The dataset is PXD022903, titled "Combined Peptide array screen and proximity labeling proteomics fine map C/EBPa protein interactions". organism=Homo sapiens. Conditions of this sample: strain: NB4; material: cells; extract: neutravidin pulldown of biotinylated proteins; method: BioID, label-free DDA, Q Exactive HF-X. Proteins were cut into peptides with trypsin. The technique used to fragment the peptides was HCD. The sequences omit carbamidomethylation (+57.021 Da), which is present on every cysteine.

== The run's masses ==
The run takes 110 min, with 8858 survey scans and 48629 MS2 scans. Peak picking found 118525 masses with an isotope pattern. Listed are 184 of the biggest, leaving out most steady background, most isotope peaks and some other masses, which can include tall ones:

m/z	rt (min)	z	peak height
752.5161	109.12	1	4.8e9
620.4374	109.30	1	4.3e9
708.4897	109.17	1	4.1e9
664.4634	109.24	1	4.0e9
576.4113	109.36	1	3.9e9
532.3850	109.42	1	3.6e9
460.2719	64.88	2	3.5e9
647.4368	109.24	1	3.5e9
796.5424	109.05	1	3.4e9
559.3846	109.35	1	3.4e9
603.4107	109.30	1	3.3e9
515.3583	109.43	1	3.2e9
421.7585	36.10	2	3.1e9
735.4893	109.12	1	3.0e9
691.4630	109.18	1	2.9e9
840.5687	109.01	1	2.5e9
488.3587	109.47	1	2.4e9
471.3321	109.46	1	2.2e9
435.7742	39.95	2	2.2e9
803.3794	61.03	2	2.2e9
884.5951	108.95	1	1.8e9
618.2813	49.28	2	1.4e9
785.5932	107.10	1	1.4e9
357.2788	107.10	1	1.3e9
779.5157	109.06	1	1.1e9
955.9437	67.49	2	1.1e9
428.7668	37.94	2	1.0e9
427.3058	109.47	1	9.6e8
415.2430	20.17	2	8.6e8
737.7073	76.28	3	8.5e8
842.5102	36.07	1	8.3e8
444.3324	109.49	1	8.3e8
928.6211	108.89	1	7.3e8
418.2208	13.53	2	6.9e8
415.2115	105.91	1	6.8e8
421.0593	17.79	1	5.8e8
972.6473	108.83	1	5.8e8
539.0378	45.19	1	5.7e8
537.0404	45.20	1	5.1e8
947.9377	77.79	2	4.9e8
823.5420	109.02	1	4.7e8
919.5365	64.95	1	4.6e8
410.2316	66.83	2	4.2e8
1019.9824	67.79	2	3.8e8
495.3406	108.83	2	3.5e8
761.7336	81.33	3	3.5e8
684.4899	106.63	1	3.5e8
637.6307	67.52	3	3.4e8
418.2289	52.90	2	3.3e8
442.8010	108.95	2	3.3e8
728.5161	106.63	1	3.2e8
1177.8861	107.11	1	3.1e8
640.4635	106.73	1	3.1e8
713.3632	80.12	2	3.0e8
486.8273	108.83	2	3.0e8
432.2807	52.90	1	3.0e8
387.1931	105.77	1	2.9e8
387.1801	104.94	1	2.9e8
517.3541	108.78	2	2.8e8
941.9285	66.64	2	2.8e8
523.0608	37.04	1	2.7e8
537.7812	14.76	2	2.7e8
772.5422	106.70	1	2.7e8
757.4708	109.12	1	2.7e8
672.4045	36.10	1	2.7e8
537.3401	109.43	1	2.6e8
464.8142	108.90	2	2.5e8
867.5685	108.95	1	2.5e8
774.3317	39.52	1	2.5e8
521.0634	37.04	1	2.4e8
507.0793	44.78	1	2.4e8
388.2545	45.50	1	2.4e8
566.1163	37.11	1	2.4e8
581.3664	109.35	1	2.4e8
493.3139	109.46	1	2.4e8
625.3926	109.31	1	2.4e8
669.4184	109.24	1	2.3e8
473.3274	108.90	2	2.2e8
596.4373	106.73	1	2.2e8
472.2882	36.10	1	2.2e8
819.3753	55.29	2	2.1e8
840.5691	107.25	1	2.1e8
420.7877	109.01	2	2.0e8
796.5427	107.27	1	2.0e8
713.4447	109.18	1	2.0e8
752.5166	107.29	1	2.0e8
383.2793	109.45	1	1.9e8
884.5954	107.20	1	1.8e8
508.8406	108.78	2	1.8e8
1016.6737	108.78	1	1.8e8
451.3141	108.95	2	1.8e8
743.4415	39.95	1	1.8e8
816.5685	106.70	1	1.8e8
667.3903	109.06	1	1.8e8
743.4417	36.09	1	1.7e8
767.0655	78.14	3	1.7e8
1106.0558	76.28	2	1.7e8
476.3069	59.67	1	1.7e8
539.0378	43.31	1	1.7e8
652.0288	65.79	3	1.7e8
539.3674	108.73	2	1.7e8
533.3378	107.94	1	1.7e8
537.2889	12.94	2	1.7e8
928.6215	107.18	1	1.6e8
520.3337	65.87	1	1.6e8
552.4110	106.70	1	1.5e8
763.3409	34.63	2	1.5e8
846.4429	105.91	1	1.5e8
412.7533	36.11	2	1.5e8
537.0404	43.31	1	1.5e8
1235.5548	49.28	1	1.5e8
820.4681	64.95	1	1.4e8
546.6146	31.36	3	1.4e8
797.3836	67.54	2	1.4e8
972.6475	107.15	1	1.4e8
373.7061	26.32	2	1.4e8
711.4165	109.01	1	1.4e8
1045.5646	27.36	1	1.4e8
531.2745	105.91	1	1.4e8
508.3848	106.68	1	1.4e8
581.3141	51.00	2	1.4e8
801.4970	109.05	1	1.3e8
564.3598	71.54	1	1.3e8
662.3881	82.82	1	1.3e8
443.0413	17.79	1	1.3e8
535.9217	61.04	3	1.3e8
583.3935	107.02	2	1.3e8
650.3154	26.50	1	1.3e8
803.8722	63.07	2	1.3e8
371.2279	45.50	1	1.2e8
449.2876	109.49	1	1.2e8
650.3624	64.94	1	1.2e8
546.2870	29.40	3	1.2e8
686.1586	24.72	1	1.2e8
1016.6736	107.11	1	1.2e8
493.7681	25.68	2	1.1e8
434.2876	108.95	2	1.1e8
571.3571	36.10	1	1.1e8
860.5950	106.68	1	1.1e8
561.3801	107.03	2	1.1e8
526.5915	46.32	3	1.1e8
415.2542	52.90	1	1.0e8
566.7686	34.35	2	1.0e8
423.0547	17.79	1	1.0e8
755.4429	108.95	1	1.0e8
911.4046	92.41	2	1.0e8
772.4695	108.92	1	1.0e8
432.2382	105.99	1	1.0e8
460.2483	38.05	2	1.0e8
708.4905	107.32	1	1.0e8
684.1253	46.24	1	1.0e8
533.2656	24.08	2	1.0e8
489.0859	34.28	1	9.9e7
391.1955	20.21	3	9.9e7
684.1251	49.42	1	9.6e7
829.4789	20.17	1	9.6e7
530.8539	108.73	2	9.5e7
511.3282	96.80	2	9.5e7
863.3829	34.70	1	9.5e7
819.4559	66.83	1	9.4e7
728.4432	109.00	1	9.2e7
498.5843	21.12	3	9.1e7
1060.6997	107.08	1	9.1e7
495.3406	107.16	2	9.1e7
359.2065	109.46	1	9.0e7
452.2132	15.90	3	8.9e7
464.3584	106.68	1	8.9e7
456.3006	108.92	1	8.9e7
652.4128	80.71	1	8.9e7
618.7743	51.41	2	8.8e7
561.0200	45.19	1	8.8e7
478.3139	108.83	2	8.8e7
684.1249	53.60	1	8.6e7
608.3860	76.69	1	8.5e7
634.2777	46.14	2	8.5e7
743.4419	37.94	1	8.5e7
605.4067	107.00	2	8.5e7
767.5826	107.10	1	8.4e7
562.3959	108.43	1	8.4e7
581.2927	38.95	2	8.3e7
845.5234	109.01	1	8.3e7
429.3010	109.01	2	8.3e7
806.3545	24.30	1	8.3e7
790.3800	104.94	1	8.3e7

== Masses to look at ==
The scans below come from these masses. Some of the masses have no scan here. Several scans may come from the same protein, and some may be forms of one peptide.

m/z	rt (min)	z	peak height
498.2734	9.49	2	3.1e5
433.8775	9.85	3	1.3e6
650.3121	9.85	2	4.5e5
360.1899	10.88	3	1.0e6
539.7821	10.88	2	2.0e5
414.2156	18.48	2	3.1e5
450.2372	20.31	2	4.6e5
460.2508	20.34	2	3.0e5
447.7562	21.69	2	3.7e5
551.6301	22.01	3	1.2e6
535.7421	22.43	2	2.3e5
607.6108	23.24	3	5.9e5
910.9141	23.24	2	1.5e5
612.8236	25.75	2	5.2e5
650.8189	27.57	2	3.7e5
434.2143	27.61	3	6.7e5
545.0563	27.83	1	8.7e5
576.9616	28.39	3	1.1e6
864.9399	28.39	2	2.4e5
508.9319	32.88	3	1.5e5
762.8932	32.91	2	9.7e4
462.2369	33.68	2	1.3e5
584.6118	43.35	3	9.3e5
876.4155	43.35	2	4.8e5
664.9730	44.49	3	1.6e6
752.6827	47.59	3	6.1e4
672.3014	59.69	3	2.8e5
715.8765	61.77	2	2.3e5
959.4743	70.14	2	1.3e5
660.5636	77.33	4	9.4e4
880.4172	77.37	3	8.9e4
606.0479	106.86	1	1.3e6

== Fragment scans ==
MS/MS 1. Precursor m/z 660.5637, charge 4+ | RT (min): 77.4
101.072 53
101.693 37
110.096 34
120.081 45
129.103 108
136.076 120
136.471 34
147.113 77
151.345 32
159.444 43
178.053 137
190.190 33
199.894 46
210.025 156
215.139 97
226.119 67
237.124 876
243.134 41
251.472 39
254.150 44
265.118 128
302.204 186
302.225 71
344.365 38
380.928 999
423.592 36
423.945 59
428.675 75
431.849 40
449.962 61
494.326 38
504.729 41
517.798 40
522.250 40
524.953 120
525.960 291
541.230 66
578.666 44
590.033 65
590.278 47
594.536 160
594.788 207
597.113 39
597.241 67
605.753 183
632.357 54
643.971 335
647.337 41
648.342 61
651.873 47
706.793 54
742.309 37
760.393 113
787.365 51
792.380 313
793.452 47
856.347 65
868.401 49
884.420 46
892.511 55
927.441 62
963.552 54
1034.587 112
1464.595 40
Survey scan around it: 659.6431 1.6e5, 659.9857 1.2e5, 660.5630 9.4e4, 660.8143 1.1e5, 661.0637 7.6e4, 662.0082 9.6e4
Peptide: TYPGVMHSSCPQEMAAVKEFLEK (0.90)
Source protein: Acyl-protein thioesterase 2 (LYPLA2, O95372)
Assigned peaks: 101.072 immonium Q | 120.081 immonium F | 129.103 y1-H2O | 136.076 immonium Y | 147.113 y1 | 237.124 a2 | 254.150 int. PGV | 265.118 b2 | 517.798 y9++ | 522.250 int. PGVMH | 594.536 y21++++ | 594.788 y21++++ isotope | 647.337 y5-H2O | 760.393 y13++ | 792.380 y21+++ | 793.452 y6 | 892.511 y7 | 927.441 y16++ | 963.552 y8 | 1034.587 y9

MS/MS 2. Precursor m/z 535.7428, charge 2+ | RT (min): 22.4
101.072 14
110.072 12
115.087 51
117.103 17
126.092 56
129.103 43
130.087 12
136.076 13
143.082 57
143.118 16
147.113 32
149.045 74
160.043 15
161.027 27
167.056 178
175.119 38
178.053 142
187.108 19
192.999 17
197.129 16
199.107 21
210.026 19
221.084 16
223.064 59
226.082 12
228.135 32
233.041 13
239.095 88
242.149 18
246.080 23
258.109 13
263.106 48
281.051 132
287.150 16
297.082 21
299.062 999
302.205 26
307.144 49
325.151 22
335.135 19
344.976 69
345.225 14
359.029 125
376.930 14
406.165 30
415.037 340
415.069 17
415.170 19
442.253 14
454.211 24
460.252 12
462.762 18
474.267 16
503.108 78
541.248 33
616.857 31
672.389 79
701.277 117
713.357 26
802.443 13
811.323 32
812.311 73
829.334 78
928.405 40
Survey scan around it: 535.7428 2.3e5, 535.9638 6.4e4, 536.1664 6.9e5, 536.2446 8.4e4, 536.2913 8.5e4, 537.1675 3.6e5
Peptide: AAVQCSFCK (0.99)
Source protein: Zinc finger protein 516 (ZNF516, Q92618)
Assigned peaks: 101.072 immonium Q | 115.087 a2 | 129.103 y1-H2O | 130.087 y1-NH3 | 143.082 b2 | 147.113 y1 | 242.149 b3 | 307.144 y2 | 406.165 y6-H2O++ | 415.170 y6++ | 454.211 y3 | 541.248 y4 | 701.277 y5 | 811.323 y6-H2O | 812.311 y6-NH3 | 829.334 y6 | 928.405 y7

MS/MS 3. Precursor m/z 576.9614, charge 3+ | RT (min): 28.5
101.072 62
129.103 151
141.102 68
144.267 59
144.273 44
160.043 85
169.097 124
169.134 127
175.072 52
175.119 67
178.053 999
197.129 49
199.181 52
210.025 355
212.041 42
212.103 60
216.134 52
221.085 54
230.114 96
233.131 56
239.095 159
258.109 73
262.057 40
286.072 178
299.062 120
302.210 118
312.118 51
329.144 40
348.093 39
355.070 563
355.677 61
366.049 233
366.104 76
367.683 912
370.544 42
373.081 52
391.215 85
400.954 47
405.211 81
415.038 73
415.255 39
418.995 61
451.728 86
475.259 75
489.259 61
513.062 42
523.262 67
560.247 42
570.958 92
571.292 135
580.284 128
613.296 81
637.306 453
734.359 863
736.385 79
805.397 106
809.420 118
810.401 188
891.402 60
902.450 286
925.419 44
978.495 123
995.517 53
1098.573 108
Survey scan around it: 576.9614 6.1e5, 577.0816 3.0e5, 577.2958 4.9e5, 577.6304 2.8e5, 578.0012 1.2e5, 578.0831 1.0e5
Peptide: QEASSKPVPAPGGGGFSR (0.99)
Source protein: Zinc finger protein 516 (ZNF516, Q92618)
Assigned peaks: 101.072 a1 | 141.102 int. PA-CO | 169.097 int. PA | 169.134 int. PV-CO | 175.072 int. SS | 175.119 y1 | 197.129 int. PV | 212.103 int. PGG | 216.134 int. SK | 230.114 a2 | 258.109 b2 | 312.118 b3-NH3 | 329.144 b3 | 355.677 b7-H2O++ | 367.683 y8++ | 405.211 b8-H2O++ | 451.728 y10++ | 489.259 b10-H2O++ | 523.262 y5 | 570.958 p-H2O+++ | 571.292 p-NH3+++ | 580.284 y6 | 613.296 b6-H2O | 637.306 y7 | 734.359 y8 | 736.385 y16++ | 805.397 y9 | 809.420 b8-H2O | 810.401 b8-NH3 | 902.450 y10 | 978.495 b10-NH3 | 995.517 b10 | 1098.573 y12

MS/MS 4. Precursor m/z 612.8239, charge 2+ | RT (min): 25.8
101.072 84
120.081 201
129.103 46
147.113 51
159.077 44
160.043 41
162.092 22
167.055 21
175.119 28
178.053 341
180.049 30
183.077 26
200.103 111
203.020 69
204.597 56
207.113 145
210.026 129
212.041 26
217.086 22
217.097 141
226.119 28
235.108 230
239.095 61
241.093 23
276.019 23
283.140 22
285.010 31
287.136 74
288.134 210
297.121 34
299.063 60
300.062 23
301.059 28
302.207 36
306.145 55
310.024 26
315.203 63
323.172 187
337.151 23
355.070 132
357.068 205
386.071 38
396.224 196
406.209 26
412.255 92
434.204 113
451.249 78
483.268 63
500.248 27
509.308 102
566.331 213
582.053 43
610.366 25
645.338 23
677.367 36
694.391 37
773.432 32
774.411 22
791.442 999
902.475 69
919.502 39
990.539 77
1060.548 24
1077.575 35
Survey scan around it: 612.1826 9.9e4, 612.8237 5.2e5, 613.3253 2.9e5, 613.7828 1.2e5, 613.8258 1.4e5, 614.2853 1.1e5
Peptide: FSAQPQGPPPAK (0.99)
Source protein: Zinc finger protein 516 (ZNF516, Q92618)
Assigned peaks: 101.072 immonium Q | 120.081 immonium F | 129.103 y1-H2O | 147.113 y1 | 159.077 int. SA | 200.103 int. AQ | 207.113 a2 | 217.097 b2-H2O | 226.119 int. QP | 235.108 b2 | 283.140 int. PQG | 287.136 int. SAQ | 288.134 b3-H2O | 306.145 b3 | 315.203 y3 | 396.224 y8++ | 406.209 a4 | 412.255 y4 | 434.204 b4 | 509.308 y5 | 566.331 y6 | 677.367 y7-NH3 | 694.391 y7 | 774.411 y8-NH3 | 791.442 y8 | 902.475 y9-NH3 | 919.502 y9 | 990.539 y10 | 1060.548 y11-NH3 | 1077.575 y11

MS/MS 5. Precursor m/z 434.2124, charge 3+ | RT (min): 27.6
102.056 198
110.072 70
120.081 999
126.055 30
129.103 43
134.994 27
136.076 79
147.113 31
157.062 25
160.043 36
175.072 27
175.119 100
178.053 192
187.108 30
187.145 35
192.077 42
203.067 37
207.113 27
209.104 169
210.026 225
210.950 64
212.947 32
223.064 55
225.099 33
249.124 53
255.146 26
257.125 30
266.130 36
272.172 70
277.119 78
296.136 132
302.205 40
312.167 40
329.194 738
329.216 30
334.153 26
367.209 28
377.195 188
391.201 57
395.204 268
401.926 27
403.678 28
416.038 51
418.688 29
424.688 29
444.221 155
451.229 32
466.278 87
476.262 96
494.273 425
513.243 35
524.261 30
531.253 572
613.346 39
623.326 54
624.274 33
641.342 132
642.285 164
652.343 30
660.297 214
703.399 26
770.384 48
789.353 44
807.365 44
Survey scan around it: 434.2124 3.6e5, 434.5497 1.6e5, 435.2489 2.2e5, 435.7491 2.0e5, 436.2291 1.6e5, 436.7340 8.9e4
Peptide: AHSVVFESDGPR (0.90)
Source protein: Zinc finger protein 516 (ZNF516, Q92618)
Assigned peaks: 102.056 immonium E | 110.072 immonium H | 120.081 immonium F | 175.072 int. SD-CO | 175.119 y1 | 187.108 int. SV | 203.067 int. SD | 209.104 b2 | 225.099 int. HS | 249.124 int. FE-CO | 255.146 y2-NH3 | 257.125 y5-H2O++ | 266.130 y5++ | 272.172 y2 | 277.119 int. FE | 296.136 b3 | 312.167 y3-NH3 | 329.194 y3 | 367.209 a4 | 377.195 b4-H2O | 395.204 b4 | 444.221 y4 | 466.278 a5 | 476.262 b5-H2O | 494.273 b5 | 513.243 y5-H2O | 531.253 y5 | 613.346 a6 | 623.326 b6-H2O | 641.342 b6 | 642.285 y6-H2O | 660.297 y6 | 770.384 b7 | 789.353 y7-H2O | 807.365 y7

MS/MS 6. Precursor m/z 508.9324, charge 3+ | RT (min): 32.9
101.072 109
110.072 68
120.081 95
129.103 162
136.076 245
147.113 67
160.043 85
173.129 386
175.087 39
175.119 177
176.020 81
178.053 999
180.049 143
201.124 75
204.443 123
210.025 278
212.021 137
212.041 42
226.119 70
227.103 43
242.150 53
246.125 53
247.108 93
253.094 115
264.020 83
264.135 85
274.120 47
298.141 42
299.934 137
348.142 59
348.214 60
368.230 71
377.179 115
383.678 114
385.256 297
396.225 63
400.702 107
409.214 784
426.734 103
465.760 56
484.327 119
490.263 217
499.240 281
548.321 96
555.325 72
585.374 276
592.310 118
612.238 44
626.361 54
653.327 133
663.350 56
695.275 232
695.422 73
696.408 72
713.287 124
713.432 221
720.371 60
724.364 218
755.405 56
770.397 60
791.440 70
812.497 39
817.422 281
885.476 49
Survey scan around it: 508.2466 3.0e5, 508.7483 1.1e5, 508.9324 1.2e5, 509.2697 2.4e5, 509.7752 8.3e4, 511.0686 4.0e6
Peptide: DHSNTGTVQTVPLR (0.99)
Source protein: Zinc finger protein 516 (ZNF516, Q92618)
Assigned peaks: 101.072 immonium Q | 110.072 immonium H | 175.119 y1 | 253.094 b2 | 348.142 b7-H2O++ | 348.214 y6-H2O++ | 368.230 y3-NH3 | 385.256 y3 | 484.327 y4 | 585.374 y5 | 612.238 b6 | 695.275 b7-H2O | 695.422 y6-H2O | 696.408 y6-NH3 | 713.287 b7 | 713.432 y6 | 812.497 y7

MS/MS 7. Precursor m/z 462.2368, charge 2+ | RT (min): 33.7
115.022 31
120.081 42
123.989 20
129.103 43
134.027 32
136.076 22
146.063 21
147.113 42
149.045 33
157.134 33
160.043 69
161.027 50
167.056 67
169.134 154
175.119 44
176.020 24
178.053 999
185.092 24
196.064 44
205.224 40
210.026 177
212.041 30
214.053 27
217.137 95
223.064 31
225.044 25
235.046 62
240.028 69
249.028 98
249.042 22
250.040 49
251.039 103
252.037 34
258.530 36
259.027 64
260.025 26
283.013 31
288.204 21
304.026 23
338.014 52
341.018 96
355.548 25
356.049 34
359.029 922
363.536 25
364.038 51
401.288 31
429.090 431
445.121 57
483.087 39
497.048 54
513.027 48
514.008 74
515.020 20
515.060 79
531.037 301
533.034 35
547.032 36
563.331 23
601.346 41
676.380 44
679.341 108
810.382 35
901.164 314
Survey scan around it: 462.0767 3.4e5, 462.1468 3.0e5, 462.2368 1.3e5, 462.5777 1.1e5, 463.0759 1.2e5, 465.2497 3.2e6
Peptide: LMFEQQK (0.90)
Source protein: 1-phosphatidylinositol 4,5-bisphosphate phosphodiesterase gamma-2 (PLCG2, P16885)
Assigned peaks: 120.081 immonium F | 129.103 y1-H2O | 147.113 y1 | 217.137 a2 | 679.341 y5 | 810.382 y6

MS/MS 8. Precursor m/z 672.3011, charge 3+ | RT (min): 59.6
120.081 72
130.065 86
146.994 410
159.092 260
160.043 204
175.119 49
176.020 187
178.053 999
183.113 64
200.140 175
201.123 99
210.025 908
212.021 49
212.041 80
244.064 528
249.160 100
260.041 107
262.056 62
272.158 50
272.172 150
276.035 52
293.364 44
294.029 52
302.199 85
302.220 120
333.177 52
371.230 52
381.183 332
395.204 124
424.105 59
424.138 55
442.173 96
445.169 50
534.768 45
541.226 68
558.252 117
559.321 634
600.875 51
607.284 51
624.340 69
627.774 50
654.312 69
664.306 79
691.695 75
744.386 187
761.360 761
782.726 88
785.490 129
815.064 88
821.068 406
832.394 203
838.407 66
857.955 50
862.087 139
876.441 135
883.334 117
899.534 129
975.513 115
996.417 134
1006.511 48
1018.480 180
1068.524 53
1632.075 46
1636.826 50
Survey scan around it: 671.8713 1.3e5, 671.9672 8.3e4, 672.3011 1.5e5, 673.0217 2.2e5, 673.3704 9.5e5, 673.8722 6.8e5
Peptide: ESHSGGPCALWAPGPDGYR with an M+1 precursor (0.90)
Source protein: Zinc finger protein 516 (ZNF516, Q92618)
Assigned peaks: 159.092 immonium W | 175.119 y1 | 381.183 y7++ | 395.204 y3 | 442.173 b9++ | 607.284 y5 | 664.306 y6 | 761.360 y7 | 832.394 y8 | 883.334 b9 | 996.417 b10 | 1018.480 y9

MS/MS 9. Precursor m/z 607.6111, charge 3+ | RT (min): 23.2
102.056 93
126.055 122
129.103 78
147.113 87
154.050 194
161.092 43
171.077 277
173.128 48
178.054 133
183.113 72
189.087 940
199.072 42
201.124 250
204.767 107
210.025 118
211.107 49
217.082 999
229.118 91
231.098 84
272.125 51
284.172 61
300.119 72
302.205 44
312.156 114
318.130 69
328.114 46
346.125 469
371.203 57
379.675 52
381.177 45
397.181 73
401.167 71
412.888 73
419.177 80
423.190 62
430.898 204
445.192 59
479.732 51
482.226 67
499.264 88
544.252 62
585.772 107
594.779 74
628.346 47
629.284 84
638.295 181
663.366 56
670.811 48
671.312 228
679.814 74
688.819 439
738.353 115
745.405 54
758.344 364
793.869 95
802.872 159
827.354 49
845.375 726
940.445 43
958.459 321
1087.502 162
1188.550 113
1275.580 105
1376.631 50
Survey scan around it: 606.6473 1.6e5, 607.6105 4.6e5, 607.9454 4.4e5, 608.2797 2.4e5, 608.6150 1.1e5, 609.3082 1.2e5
Peptide: SEEVTSTELSSGDQSHK (0.99)
Source protein: Zinc finger protein 516 (ZNF516, Q92618)
Assigned peaks: 102.056 immonium E | 129.103 y1-H2O | 147.113 y1 | 173.128 int. VT-CO | 183.113 int. VT-H2O | 189.087 a2 | 199.072 b2-H2O | 201.124 int. VT | 211.107 int. EV-H2O | 217.082 b2 | 229.118 int. EV | 231.098 int. TE | 284.172 y2 | 318.130 a3 | 328.114 b3-H2O | 346.125 b3 | 371.203 y3 | 379.675 y7++ | 419.177 int. TSTE | 423.190 y8++ | 445.192 b4 | 479.732 y9++ | 499.264 y4 | 544.252 y10++ | 585.772 y11-H2O++ | 594.779 y11++ | 629.284 y12-H2O++ | 638.295 y12++ | 671.312 y6 | 679.814 y13-H2O++ | 688.819 y13++ | 738.353 y14++ | 758.344 y7 | 793.869 y15-H2O++ | 802.872 y15++ | 845.375 y8 | 940.445 y9-H2O | 958.459 y9 | 1087.502 y10 | 1188.550 y11 | 1275.580 y12 | 1376.631 y13

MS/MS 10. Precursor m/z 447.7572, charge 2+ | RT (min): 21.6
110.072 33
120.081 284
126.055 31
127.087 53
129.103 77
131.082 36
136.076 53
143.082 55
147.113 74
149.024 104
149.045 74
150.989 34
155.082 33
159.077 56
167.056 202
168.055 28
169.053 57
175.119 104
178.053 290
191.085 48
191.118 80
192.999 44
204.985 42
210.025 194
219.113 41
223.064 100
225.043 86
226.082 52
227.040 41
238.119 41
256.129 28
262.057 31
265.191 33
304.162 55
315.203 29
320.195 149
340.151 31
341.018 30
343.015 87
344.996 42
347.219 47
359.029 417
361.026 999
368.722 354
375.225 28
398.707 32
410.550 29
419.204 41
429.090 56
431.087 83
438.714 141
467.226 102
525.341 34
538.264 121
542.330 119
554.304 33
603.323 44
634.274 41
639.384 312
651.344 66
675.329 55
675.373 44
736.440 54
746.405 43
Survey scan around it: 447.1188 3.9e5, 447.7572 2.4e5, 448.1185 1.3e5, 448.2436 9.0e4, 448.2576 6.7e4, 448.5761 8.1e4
Peptide: TGPPPALGGK (0.90)
Source protein: Zinc finger protein 516 (ZNF516, Q92618)
Assigned peaks: 129.103 y1-H2O | 131.082 a2 | 147.113 y1 | 159.077 b2 | 238.119 b3-H2O | 256.129 b3 | 320.195 y7++ | 368.722 y8++ | 542.330 y6 | 639.384 y7 | 736.440 y8

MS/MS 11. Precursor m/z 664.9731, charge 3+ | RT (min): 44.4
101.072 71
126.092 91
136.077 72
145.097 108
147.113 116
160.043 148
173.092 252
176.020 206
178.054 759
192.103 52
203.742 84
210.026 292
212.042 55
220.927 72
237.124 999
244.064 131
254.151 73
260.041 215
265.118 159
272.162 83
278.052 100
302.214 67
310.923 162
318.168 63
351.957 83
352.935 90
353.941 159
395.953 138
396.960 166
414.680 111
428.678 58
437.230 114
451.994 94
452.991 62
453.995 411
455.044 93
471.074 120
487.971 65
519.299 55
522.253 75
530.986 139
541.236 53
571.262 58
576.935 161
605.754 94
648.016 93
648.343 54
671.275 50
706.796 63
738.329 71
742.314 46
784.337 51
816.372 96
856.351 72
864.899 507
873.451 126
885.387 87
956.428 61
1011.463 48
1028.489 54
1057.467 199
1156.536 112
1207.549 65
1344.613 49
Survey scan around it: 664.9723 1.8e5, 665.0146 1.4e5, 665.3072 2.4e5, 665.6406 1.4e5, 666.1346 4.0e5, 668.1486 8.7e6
Relative to scan 1, this peptide measures about 646.33 Da lighter. Recurring here: scan 1's b2 and y1. Shifted by that mass, divided by the ion's charge: that scan's y13++ to 437.230 (y8++ here), y21+++ to 576.935 (y16+++ here).
Peptide: TYPGVMHSSCPQEMAAVK (0.99)
Source protein: Acyl-protein thioesterase 2 (LYPLA2, O95372)
Assigned peaks: 101.072 immonium Q | 136.077 immonium Y | 147.113 y1 | 237.124 a2 | 254.151 int. PGV | 265.118 b2 | 437.230 y8++ | 519.299 y5 | 522.253 int. PGVMH | 576.935 y16+++ | 648.343 y6 | 738.329 y13++ | 816.372 y15++ | 864.899 y16++ | 873.451 y8 | 1207.549 y11 | 1344.613 y12

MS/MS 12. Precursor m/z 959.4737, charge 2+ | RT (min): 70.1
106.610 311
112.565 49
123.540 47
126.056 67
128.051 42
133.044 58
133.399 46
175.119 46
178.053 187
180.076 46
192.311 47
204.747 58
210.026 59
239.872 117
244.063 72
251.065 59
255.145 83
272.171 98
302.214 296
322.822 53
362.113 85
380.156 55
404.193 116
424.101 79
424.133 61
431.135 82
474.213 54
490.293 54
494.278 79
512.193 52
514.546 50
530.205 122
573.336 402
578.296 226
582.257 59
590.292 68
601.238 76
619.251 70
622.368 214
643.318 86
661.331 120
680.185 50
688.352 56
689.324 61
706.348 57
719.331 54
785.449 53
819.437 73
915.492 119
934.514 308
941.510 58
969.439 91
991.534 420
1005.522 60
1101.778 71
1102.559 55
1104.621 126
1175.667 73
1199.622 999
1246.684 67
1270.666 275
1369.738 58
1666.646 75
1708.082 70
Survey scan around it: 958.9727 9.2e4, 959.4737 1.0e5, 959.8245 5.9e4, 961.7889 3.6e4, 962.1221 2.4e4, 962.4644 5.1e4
Peptide: VSCNSVAPPWIQPNGYK with an M+1 precursor (0.99)
Source protein: Zinc finger protein 516 (ZNF516, Q92618)
Assigned peaks: 133.044 immonium C(cam) | 362.113 int. SCN | 494.278 int. PPWI | 530.205 b5-H2O | 578.296 y5 | 689.324 y6-NH3 | 706.348 y6 | 819.437 y7 | 1005.522 y8 | 1102.559 y9 | 1199.622 y10 | 1270.666 y11 | 1369.738 y12

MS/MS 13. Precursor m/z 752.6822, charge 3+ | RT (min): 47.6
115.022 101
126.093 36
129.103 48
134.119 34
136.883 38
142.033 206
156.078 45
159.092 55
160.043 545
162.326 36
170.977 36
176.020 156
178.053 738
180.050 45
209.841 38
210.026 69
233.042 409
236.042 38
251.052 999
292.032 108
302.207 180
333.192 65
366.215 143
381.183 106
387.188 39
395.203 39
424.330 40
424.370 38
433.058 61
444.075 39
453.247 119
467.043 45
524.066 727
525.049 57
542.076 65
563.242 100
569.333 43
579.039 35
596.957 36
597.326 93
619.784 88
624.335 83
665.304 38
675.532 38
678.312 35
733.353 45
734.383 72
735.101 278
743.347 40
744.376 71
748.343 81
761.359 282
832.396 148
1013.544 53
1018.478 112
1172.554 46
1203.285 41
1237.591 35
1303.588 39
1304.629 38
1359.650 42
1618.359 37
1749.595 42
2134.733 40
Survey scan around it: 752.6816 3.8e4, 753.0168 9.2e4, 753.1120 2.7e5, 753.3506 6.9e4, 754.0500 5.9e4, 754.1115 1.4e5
Peptide: NKESHSGGPCALWAPGPDGYR (0.90)
Source protein: Zinc finger protein 516 (ZNF516, Q92618)
Assigned peaks: 159.092 immonium W | 381.183 y7++ | 395.203 y3 | 563.242 b11++ | 619.784 b12++ | 665.304 b6-H2O | 743.347 y7-H2O | 748.343 b14++ | 761.359 y7 | 832.396 y8 | 1018.478 y9

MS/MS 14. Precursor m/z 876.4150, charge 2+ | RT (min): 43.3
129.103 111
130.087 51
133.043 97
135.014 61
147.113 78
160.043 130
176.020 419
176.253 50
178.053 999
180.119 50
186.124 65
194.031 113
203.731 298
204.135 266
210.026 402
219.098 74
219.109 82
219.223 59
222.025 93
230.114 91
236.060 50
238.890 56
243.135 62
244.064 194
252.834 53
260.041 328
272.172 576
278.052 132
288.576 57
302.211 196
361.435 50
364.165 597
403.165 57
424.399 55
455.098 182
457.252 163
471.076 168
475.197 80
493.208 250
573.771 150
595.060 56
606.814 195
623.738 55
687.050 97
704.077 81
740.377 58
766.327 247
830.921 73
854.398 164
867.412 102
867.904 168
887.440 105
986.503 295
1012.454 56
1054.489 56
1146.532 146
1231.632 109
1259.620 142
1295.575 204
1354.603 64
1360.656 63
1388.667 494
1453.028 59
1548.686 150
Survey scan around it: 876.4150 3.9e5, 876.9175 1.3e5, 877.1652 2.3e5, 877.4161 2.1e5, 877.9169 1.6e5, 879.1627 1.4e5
Peptide: TQARPGEFVCIECGK (0.99)
Source protein: Zinc finger protein 516 (ZNF516, Q92618)
Assigned peaks: 129.103 y1-H2O | 130.087 y1-NH3 | 133.043 immonium C(cam) | 147.113 y1 | 186.124 y2-H2O | 204.135 y2 | 230.114 b2 | 364.165 y3 | 403.165 int. CIE | 457.252 b4 | 475.197 y4-H2O | 493.208 y4 | 573.771 b10++ | 740.377 b7 | 766.327 y6 | 867.412 p-H2O++ | 867.904 p-NH3++ | 887.440 b8 | 986.503 b9 | 1012.454 y8 | 1146.532 b10 | 1231.632 a11 | 1259.620 b11 | 1295.575 y11 | 1388.667 b12 | 1548.686 b13

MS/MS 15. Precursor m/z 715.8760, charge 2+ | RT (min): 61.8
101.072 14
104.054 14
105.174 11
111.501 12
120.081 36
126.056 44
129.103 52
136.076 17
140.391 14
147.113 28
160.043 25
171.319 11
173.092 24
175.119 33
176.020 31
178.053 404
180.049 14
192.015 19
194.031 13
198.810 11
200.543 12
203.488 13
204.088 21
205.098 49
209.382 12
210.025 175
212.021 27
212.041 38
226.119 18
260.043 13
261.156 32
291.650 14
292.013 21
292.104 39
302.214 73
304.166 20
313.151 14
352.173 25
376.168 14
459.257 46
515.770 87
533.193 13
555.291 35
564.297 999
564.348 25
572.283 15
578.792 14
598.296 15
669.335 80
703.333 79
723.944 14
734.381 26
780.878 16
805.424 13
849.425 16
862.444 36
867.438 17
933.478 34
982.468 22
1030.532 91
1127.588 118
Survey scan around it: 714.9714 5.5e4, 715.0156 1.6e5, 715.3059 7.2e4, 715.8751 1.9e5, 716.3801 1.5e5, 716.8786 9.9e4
Peptide: FGVPPAGAGFAPTNK (0.99)
Source protein: Zinc finger protein 516 (ZNF516, Q92618)
Assigned peaks: 120.081 immonium F | 129.103 y1-H2O | 147.113 y1 | 205.098 b2 | 226.119 int. PAG | 261.156 y2 | 304.166 b3 | 313.151 int. PTN | 459.257 y4 | 515.770 y11++ | 555.291 y12-H2O++ | 564.297 y12++ | 734.381 y7 | 805.424 y8 | 862.444 y9 | 933.478 y10 | 1030.532 y11 | 1127.588 y12

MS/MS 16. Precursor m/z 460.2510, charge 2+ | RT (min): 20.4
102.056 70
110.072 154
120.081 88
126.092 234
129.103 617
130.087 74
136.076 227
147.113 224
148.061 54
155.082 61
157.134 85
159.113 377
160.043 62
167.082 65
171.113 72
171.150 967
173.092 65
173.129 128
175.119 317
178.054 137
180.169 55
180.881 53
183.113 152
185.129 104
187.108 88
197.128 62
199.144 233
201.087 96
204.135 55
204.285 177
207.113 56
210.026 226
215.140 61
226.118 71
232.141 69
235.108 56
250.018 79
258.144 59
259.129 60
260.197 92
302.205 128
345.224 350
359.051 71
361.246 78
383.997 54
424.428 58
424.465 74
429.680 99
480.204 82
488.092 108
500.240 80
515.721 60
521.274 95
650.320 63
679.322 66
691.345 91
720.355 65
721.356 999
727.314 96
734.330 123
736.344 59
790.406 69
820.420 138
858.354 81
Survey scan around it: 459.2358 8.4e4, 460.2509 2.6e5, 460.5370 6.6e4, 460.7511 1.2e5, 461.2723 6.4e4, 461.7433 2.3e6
Peptide: VVAECTLK (0.99)
Source protein: Transcription factor 7-like 2 (TCF7L2, Q9NQB0) (or a close relative)
Assigned peaks: 102.056 immonium E | 129.103 y1-H2O | 130.087 y1-NH3 | 147.113 y1 | 171.150 a2 | 199.144 b2 | 260.197 y2 | 361.246 y3 | 521.274 y4 | 650.320 y5 | 721.356 y6 | 820.420 y7

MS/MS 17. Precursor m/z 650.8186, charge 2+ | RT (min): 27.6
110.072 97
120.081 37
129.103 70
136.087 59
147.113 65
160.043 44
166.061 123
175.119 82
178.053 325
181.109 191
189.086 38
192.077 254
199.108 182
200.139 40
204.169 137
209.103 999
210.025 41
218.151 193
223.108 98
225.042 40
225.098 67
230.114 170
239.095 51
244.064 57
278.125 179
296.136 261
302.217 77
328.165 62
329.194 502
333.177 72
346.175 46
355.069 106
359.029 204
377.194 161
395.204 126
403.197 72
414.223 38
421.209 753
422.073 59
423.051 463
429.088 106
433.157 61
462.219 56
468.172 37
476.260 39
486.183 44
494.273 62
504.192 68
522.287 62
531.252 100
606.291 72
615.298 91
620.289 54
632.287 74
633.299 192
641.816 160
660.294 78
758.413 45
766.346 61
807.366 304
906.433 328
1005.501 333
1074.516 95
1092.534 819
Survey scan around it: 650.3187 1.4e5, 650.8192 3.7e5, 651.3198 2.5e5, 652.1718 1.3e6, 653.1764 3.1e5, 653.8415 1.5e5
Same neutral mass as scan 5, at another charge and at about the same time. Recurring here: scan 5's b3, b4, b5, y1, y3, y5, y6 and y7.
Peptide: AHSVVFESDGPR (0.99)
Source protein: Zinc finger protein 516 (ZNF516, Q92618)
Assigned peaks: 110.072 immonium H | 120.081 immonium F | 175.119 y1 | 181.109 a2 | 209.103 b2 | 225.098 int. HS | 278.125 b3-H2O | 296.136 b3 | 329.194 y3 | 377.194 b4-H2O | 395.204 b4 | 476.260 b5-H2O | 494.273 b5 | 531.252 y5 | 606.291 y11-H2O++ | 615.298 y11++ | 641.816 p-H2O++ | 660.294 y6 | 807.366 y7 | 906.433 y8 | 1005.501 y9 | 1074.516 y10-H2O | 1092.534 y10

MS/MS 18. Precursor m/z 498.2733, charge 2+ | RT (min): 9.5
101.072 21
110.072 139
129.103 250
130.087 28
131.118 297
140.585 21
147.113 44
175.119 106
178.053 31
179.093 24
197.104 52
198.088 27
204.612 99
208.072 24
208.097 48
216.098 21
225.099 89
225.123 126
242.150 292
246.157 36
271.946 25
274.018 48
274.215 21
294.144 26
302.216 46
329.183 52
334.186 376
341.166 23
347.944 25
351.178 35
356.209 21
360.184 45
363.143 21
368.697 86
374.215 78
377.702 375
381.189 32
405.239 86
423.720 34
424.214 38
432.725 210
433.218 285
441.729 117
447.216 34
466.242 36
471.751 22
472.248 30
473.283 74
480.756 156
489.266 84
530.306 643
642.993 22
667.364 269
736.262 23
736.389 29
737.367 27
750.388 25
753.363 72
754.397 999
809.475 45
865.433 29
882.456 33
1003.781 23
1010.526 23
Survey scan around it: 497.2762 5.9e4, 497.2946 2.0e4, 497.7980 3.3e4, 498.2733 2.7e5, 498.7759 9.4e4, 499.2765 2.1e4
Peptide: LQSHGVQAR (0.99)
Source protein: RNA-binding protein 10 (RBM10, P98175)
Assigned peaks: 101.072 immonium Q | 110.072 immonium H | 175.119 y1 | 197.104 int. SH-CO | 198.088 int. QS-H2O | 216.098 int. QS | 225.099 int. SH | 225.123 b2-NH3 | 242.150 b2 | 246.157 y2 | 329.183 b3 | 334.186 y6++ | 368.697 y7-H2O++ | 374.215 y3 | 377.702 y7++ | 381.189 int. SHGV | 432.725 y8-H2O++ | 433.218 y8-NH3++ | 441.729 y8++ | 466.242 b4 | 473.283 y4 | 489.266 p-H2O++ | 530.306 y5 | 667.364 y6 | 736.389 y7-H2O | 737.367 y7-NH3 | 750.388 b7 | 754.397 y7 | 865.433 y8-NH3 | 882.456 y8

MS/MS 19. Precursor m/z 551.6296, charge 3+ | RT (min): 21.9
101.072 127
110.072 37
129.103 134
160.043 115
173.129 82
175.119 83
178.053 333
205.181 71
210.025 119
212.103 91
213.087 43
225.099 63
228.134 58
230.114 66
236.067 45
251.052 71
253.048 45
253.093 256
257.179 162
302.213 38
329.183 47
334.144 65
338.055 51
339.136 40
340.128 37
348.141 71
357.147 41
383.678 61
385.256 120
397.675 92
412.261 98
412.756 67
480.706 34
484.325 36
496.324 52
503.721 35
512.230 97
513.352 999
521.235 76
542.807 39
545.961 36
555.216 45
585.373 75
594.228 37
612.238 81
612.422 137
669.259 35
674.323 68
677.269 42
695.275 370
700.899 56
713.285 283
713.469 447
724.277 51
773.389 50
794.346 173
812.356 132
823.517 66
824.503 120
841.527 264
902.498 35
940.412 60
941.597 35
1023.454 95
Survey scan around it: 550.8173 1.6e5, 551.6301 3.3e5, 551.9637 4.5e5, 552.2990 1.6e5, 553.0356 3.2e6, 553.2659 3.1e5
Against scan 6, this peptide measures about 128.09 Da heavier. Shared peaks include scan 6's b2, b6 and b7. Shifted by that mass: that scan's y3 to 513.352 (y4 here), y4 to 612.422 (y5 here), y5 to 713.469 (y6 here), y6 to 841.527 (y7 here).
Peptide: DHSNTGTVQTVPLRK (0.99)
Source protein: Zinc finger protein 516 (ZNF516, Q92618)
Assigned peaks: 101.072 immonium Q | 110.072 immonium H | 129.103 y1-H2O | 212.103 int. QT-H2O | 225.099 a2 | 228.134 int. VQ | 230.114 int. QT | 253.093 b2 | 257.179 y4++ | 329.183 int. TVQ | 340.128 b3 | 348.141 b7-H2O++ | 357.147 b7++ | 397.675 b8-H2O++ | 412.261 y7-H2O++ | 412.756 y7-NH3++ | 496.324 y4-NH3 | 512.230 b10-H2O++ | 513.352 y4 | 521.235 b10++ | 555.216 b5 | 594.228 b6-H2O | 612.238 b6 | 612.422 y5 | 695.275 b7-H2O | 700.899 y13++ | 713.285 b7 | 713.469 y6 | 794.346 b8-H2O | 812.356 b8 | 823.517 y7-H2O | 824.503 y7-NH3 | 841.527 y7 | 940.412 b9 | 1023.454 b10-H2O

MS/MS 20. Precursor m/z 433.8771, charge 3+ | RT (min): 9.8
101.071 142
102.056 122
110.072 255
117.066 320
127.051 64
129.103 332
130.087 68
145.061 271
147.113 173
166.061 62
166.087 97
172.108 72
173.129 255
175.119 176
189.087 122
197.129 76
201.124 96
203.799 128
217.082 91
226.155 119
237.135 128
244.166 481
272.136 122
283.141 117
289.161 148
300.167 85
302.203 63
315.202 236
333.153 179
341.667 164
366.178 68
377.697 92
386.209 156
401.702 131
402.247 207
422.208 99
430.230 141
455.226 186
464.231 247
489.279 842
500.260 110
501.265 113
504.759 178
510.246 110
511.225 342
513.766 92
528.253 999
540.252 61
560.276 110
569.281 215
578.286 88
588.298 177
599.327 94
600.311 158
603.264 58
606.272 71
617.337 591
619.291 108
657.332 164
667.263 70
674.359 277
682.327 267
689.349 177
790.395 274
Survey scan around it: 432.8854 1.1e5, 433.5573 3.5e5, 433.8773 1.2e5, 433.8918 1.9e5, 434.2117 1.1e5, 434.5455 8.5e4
Peptide: GSEVHTTSADAPK (0.99)
Source protein: Zinc finger protein 516 (ZNF516, Q92618)
Assigned peaks: 102.056 immonium E | 110.072 immonium H | 117.066 a2 | 127.051 b2-H2O | 129.103 y1-H2O | 130.087 y1-NH3 | 145.061 b2 | 147.113 y1 | 226.155 y2-H2O | 244.166 y2 | 315.202 y3 | 366.178 int. EVH | 430.230 y4 | 455.226 y9-H2O++ | 464.231 y9++ | 501.265 y5 | 504.759 y10-H2O++ | 513.766 y10++ | 569.281 y11-H2O++ | 578.286 y11++ | 588.298 y6 | 689.349 y7 | 790.395 y8
Likely co-fragmented peptide: QRENPGQSLNR, charge 3, m/z 433.56; its peaks: 175.119 y1 | 289.161 y2 | 402.247 y3 | 489.279 y4 | 528.253 b4 | 617.337 y5 | 674.359 y6 | 682.327 b6

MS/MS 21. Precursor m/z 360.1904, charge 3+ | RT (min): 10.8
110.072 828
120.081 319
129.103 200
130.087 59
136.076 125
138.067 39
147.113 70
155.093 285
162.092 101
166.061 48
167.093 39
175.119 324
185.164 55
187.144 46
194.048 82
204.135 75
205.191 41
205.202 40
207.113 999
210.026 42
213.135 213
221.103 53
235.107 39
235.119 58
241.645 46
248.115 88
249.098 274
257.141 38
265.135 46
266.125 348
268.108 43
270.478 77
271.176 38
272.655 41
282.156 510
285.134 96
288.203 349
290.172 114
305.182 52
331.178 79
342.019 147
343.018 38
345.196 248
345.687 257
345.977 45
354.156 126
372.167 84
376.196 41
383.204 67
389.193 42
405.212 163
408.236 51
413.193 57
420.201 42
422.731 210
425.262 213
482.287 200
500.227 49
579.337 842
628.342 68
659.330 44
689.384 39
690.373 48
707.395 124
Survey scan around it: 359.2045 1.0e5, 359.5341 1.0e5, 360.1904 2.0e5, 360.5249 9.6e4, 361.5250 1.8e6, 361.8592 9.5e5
Peptide: SFHQPGHLR (0.99)
Source protein: Zinc finger protein 516 (ZNF516, Q92618)
Assigned peaks: 110.072 immonium H | 120.081 immonium F | 175.119 y1 | 207.113 a2 | 213.135 y3++ | 235.107 b2 | 241.645 y4++ | 257.141 int. FH-CO | 266.125 int. HQ | 271.176 y2-NH3 | 282.156 y7+++ | 285.134 int. FH | 288.203 y2 | 290.172 y5++ | 331.178 y8+++ | 345.687 y6-NH3++ | 354.156 b3-H2O | 372.167 b3 | 408.236 y3-NH3 | 413.193 int. FHQ | 420.201 int. HQPG | 422.731 y7++ | 425.262 y3 | 482.287 y4 | 500.227 b4 | 579.337 y5 | 690.373 y6-NH3 | 707.395 y6

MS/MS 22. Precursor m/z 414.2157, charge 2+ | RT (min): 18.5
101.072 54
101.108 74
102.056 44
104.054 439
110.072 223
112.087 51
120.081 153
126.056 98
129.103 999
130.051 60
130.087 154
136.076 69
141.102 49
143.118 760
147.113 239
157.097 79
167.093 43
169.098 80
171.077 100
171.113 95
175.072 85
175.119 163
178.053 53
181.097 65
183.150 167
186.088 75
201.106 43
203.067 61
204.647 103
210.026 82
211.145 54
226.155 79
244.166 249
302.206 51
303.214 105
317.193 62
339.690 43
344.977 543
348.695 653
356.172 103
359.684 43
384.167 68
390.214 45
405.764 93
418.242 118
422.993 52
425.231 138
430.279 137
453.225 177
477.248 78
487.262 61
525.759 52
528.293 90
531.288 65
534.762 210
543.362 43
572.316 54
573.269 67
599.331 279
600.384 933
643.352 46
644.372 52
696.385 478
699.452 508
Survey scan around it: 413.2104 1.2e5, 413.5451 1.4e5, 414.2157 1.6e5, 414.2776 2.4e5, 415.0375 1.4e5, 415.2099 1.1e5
Peptide: MPAFHPK (0.98)
Source protein: Zinc finger protein 516 (ZNF516, Q92618)
Assigned peaks: 101.108 immonium K | 104.054 immonium M | 110.072 immonium H | 120.081 immonium F | 129.103 y1-H2O | 130.087 y1-NH3 | 147.113 y1 | 201.106 a2 | 226.155 y2-H2O | 244.166 y2 | 348.695 y6++ | 356.172 int. AFH | 453.225 int. PAFH | 528.293 y4 | 599.331 y5 | 696.385 y6

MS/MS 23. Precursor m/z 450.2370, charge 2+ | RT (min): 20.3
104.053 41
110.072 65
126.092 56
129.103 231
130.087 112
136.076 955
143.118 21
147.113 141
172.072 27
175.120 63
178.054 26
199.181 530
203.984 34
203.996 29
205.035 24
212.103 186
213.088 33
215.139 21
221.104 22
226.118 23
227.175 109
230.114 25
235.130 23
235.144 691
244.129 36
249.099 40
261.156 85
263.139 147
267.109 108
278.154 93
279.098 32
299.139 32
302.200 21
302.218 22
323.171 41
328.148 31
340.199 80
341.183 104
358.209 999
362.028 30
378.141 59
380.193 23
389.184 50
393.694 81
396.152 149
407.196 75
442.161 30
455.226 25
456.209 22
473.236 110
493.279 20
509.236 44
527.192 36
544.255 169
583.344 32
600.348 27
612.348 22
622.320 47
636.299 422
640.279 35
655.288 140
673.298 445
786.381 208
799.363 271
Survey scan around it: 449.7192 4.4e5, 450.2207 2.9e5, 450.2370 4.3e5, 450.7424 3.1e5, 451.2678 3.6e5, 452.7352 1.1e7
Peptide: LIEHEMK (0.99)
Source protein: Acyl-protein thioesterase 2 (LYPLA2, O95372)
Assigned peaks: 104.053 immonium M | 110.072 immonium H | 129.103 y1-H2O | 130.087 y1-NH3 | 147.113 y1 | 199.181 a2 | 227.175 b2 | 278.154 y2 | 328.148 y5-H2O++ | 378.141 int. EHE-H2O | 380.193 int. IEH | 389.184 y3-H2O | 393.694 y6++ | 396.152 int. EHE | 407.196 y3 | 493.279 b4 | 509.236 int. IEHE | 527.192 int. EHEM | 544.255 y4 | 622.320 b5 | 655.288 y5-H2O | 673.298 y5 | 786.381 y6

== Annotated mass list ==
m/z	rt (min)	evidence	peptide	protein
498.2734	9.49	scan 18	LQSHGVQAR	RBM10
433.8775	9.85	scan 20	GSEVHTTSADAPK	ZNF516
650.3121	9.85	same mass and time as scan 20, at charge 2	GSEVHTTSADAPK	ZNF516
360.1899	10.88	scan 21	SFHQPGHLR	ZNF516
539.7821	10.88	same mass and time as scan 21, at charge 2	SFHQPGHLR	ZNF516
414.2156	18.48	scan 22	MPAFHPK	ZNF516
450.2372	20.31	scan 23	LIEHEMK	LYPLA2
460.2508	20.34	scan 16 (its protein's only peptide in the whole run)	VVAECTLK	TCF7L2 (or a close relative) (rests on one peptide)
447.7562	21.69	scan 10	TGPPPALGGK	ZNF516
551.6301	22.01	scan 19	DHSNTGTVQTVPLRK	ZNF516
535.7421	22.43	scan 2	AAVQCSFCK	ZNF516
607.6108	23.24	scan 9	SEEVTSTELSSGDQSHK	ZNF516
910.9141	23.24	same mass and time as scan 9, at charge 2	SEEVTSTELSSGDQSHK	ZNF516
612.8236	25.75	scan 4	FSAQPQGPPPAK	ZNF516
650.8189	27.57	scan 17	AHSVVFESDGPR	ZNF516
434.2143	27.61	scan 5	AHSVVFESDGPR	ZNF516
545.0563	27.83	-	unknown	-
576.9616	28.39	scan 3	QEASSKPVPAPGGGGFSR	ZNF516
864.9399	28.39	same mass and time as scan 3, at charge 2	QEASSKPVPAPGGGGFSR	ZNF516
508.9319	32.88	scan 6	DHSNTGTVQTVPLR	ZNF516
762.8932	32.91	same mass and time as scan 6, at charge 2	DHSNTGTVQTVPLR	ZNF516
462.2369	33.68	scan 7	LMFEQQK	PLCG2
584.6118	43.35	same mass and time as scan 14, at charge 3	TQARPGEFVCIECGK	ZNF516
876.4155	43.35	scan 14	TQARPGEFVCIECGK	ZNF516
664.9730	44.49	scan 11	TYPGVMHSSCPQEMAAVK	LYPLA2
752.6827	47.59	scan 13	NKESHSGGPCALWAPGPDGYR	ZNF516
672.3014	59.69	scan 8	ESHSGGPCALWAPGPDGYR with an M+1 precursor	ZNF516
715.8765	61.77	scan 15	FGVPPAGAGFAPTNK	ZNF516
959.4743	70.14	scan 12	VSCNSVAPPWIQPNGYK with an M+1 precursor	ZNF516
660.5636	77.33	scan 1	TYPGVMHSSCPQEMAAVKEFLEK	LYPLA2
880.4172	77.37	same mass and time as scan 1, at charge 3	TYPGVMHSSCPQEMAAVKEFLEK	LYPLA2
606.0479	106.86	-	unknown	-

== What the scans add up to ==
- Scans 1, 11 and 23: 3 peptides of Acyl-protein thioesterase 2 (LYPLA2, O95372). These scans cover residues 102-108 and 204-226 of its 231 residues.
- Scans 2, 3, 4, 5, 6, 8, 9, 10, 12, 13, 14, 15, 17, 19, 20, 21 and 22: 16 peptides of Zinc finger protein 516 (ZNF516, Q92618). These scans cover residues 172-180, 613-629, 675-681, 785-801, 816-825, 866-886, 910-927, 953-967, 978-989, 1091-1114, 1119-1143 and 1147-1161 of its 1163 residues.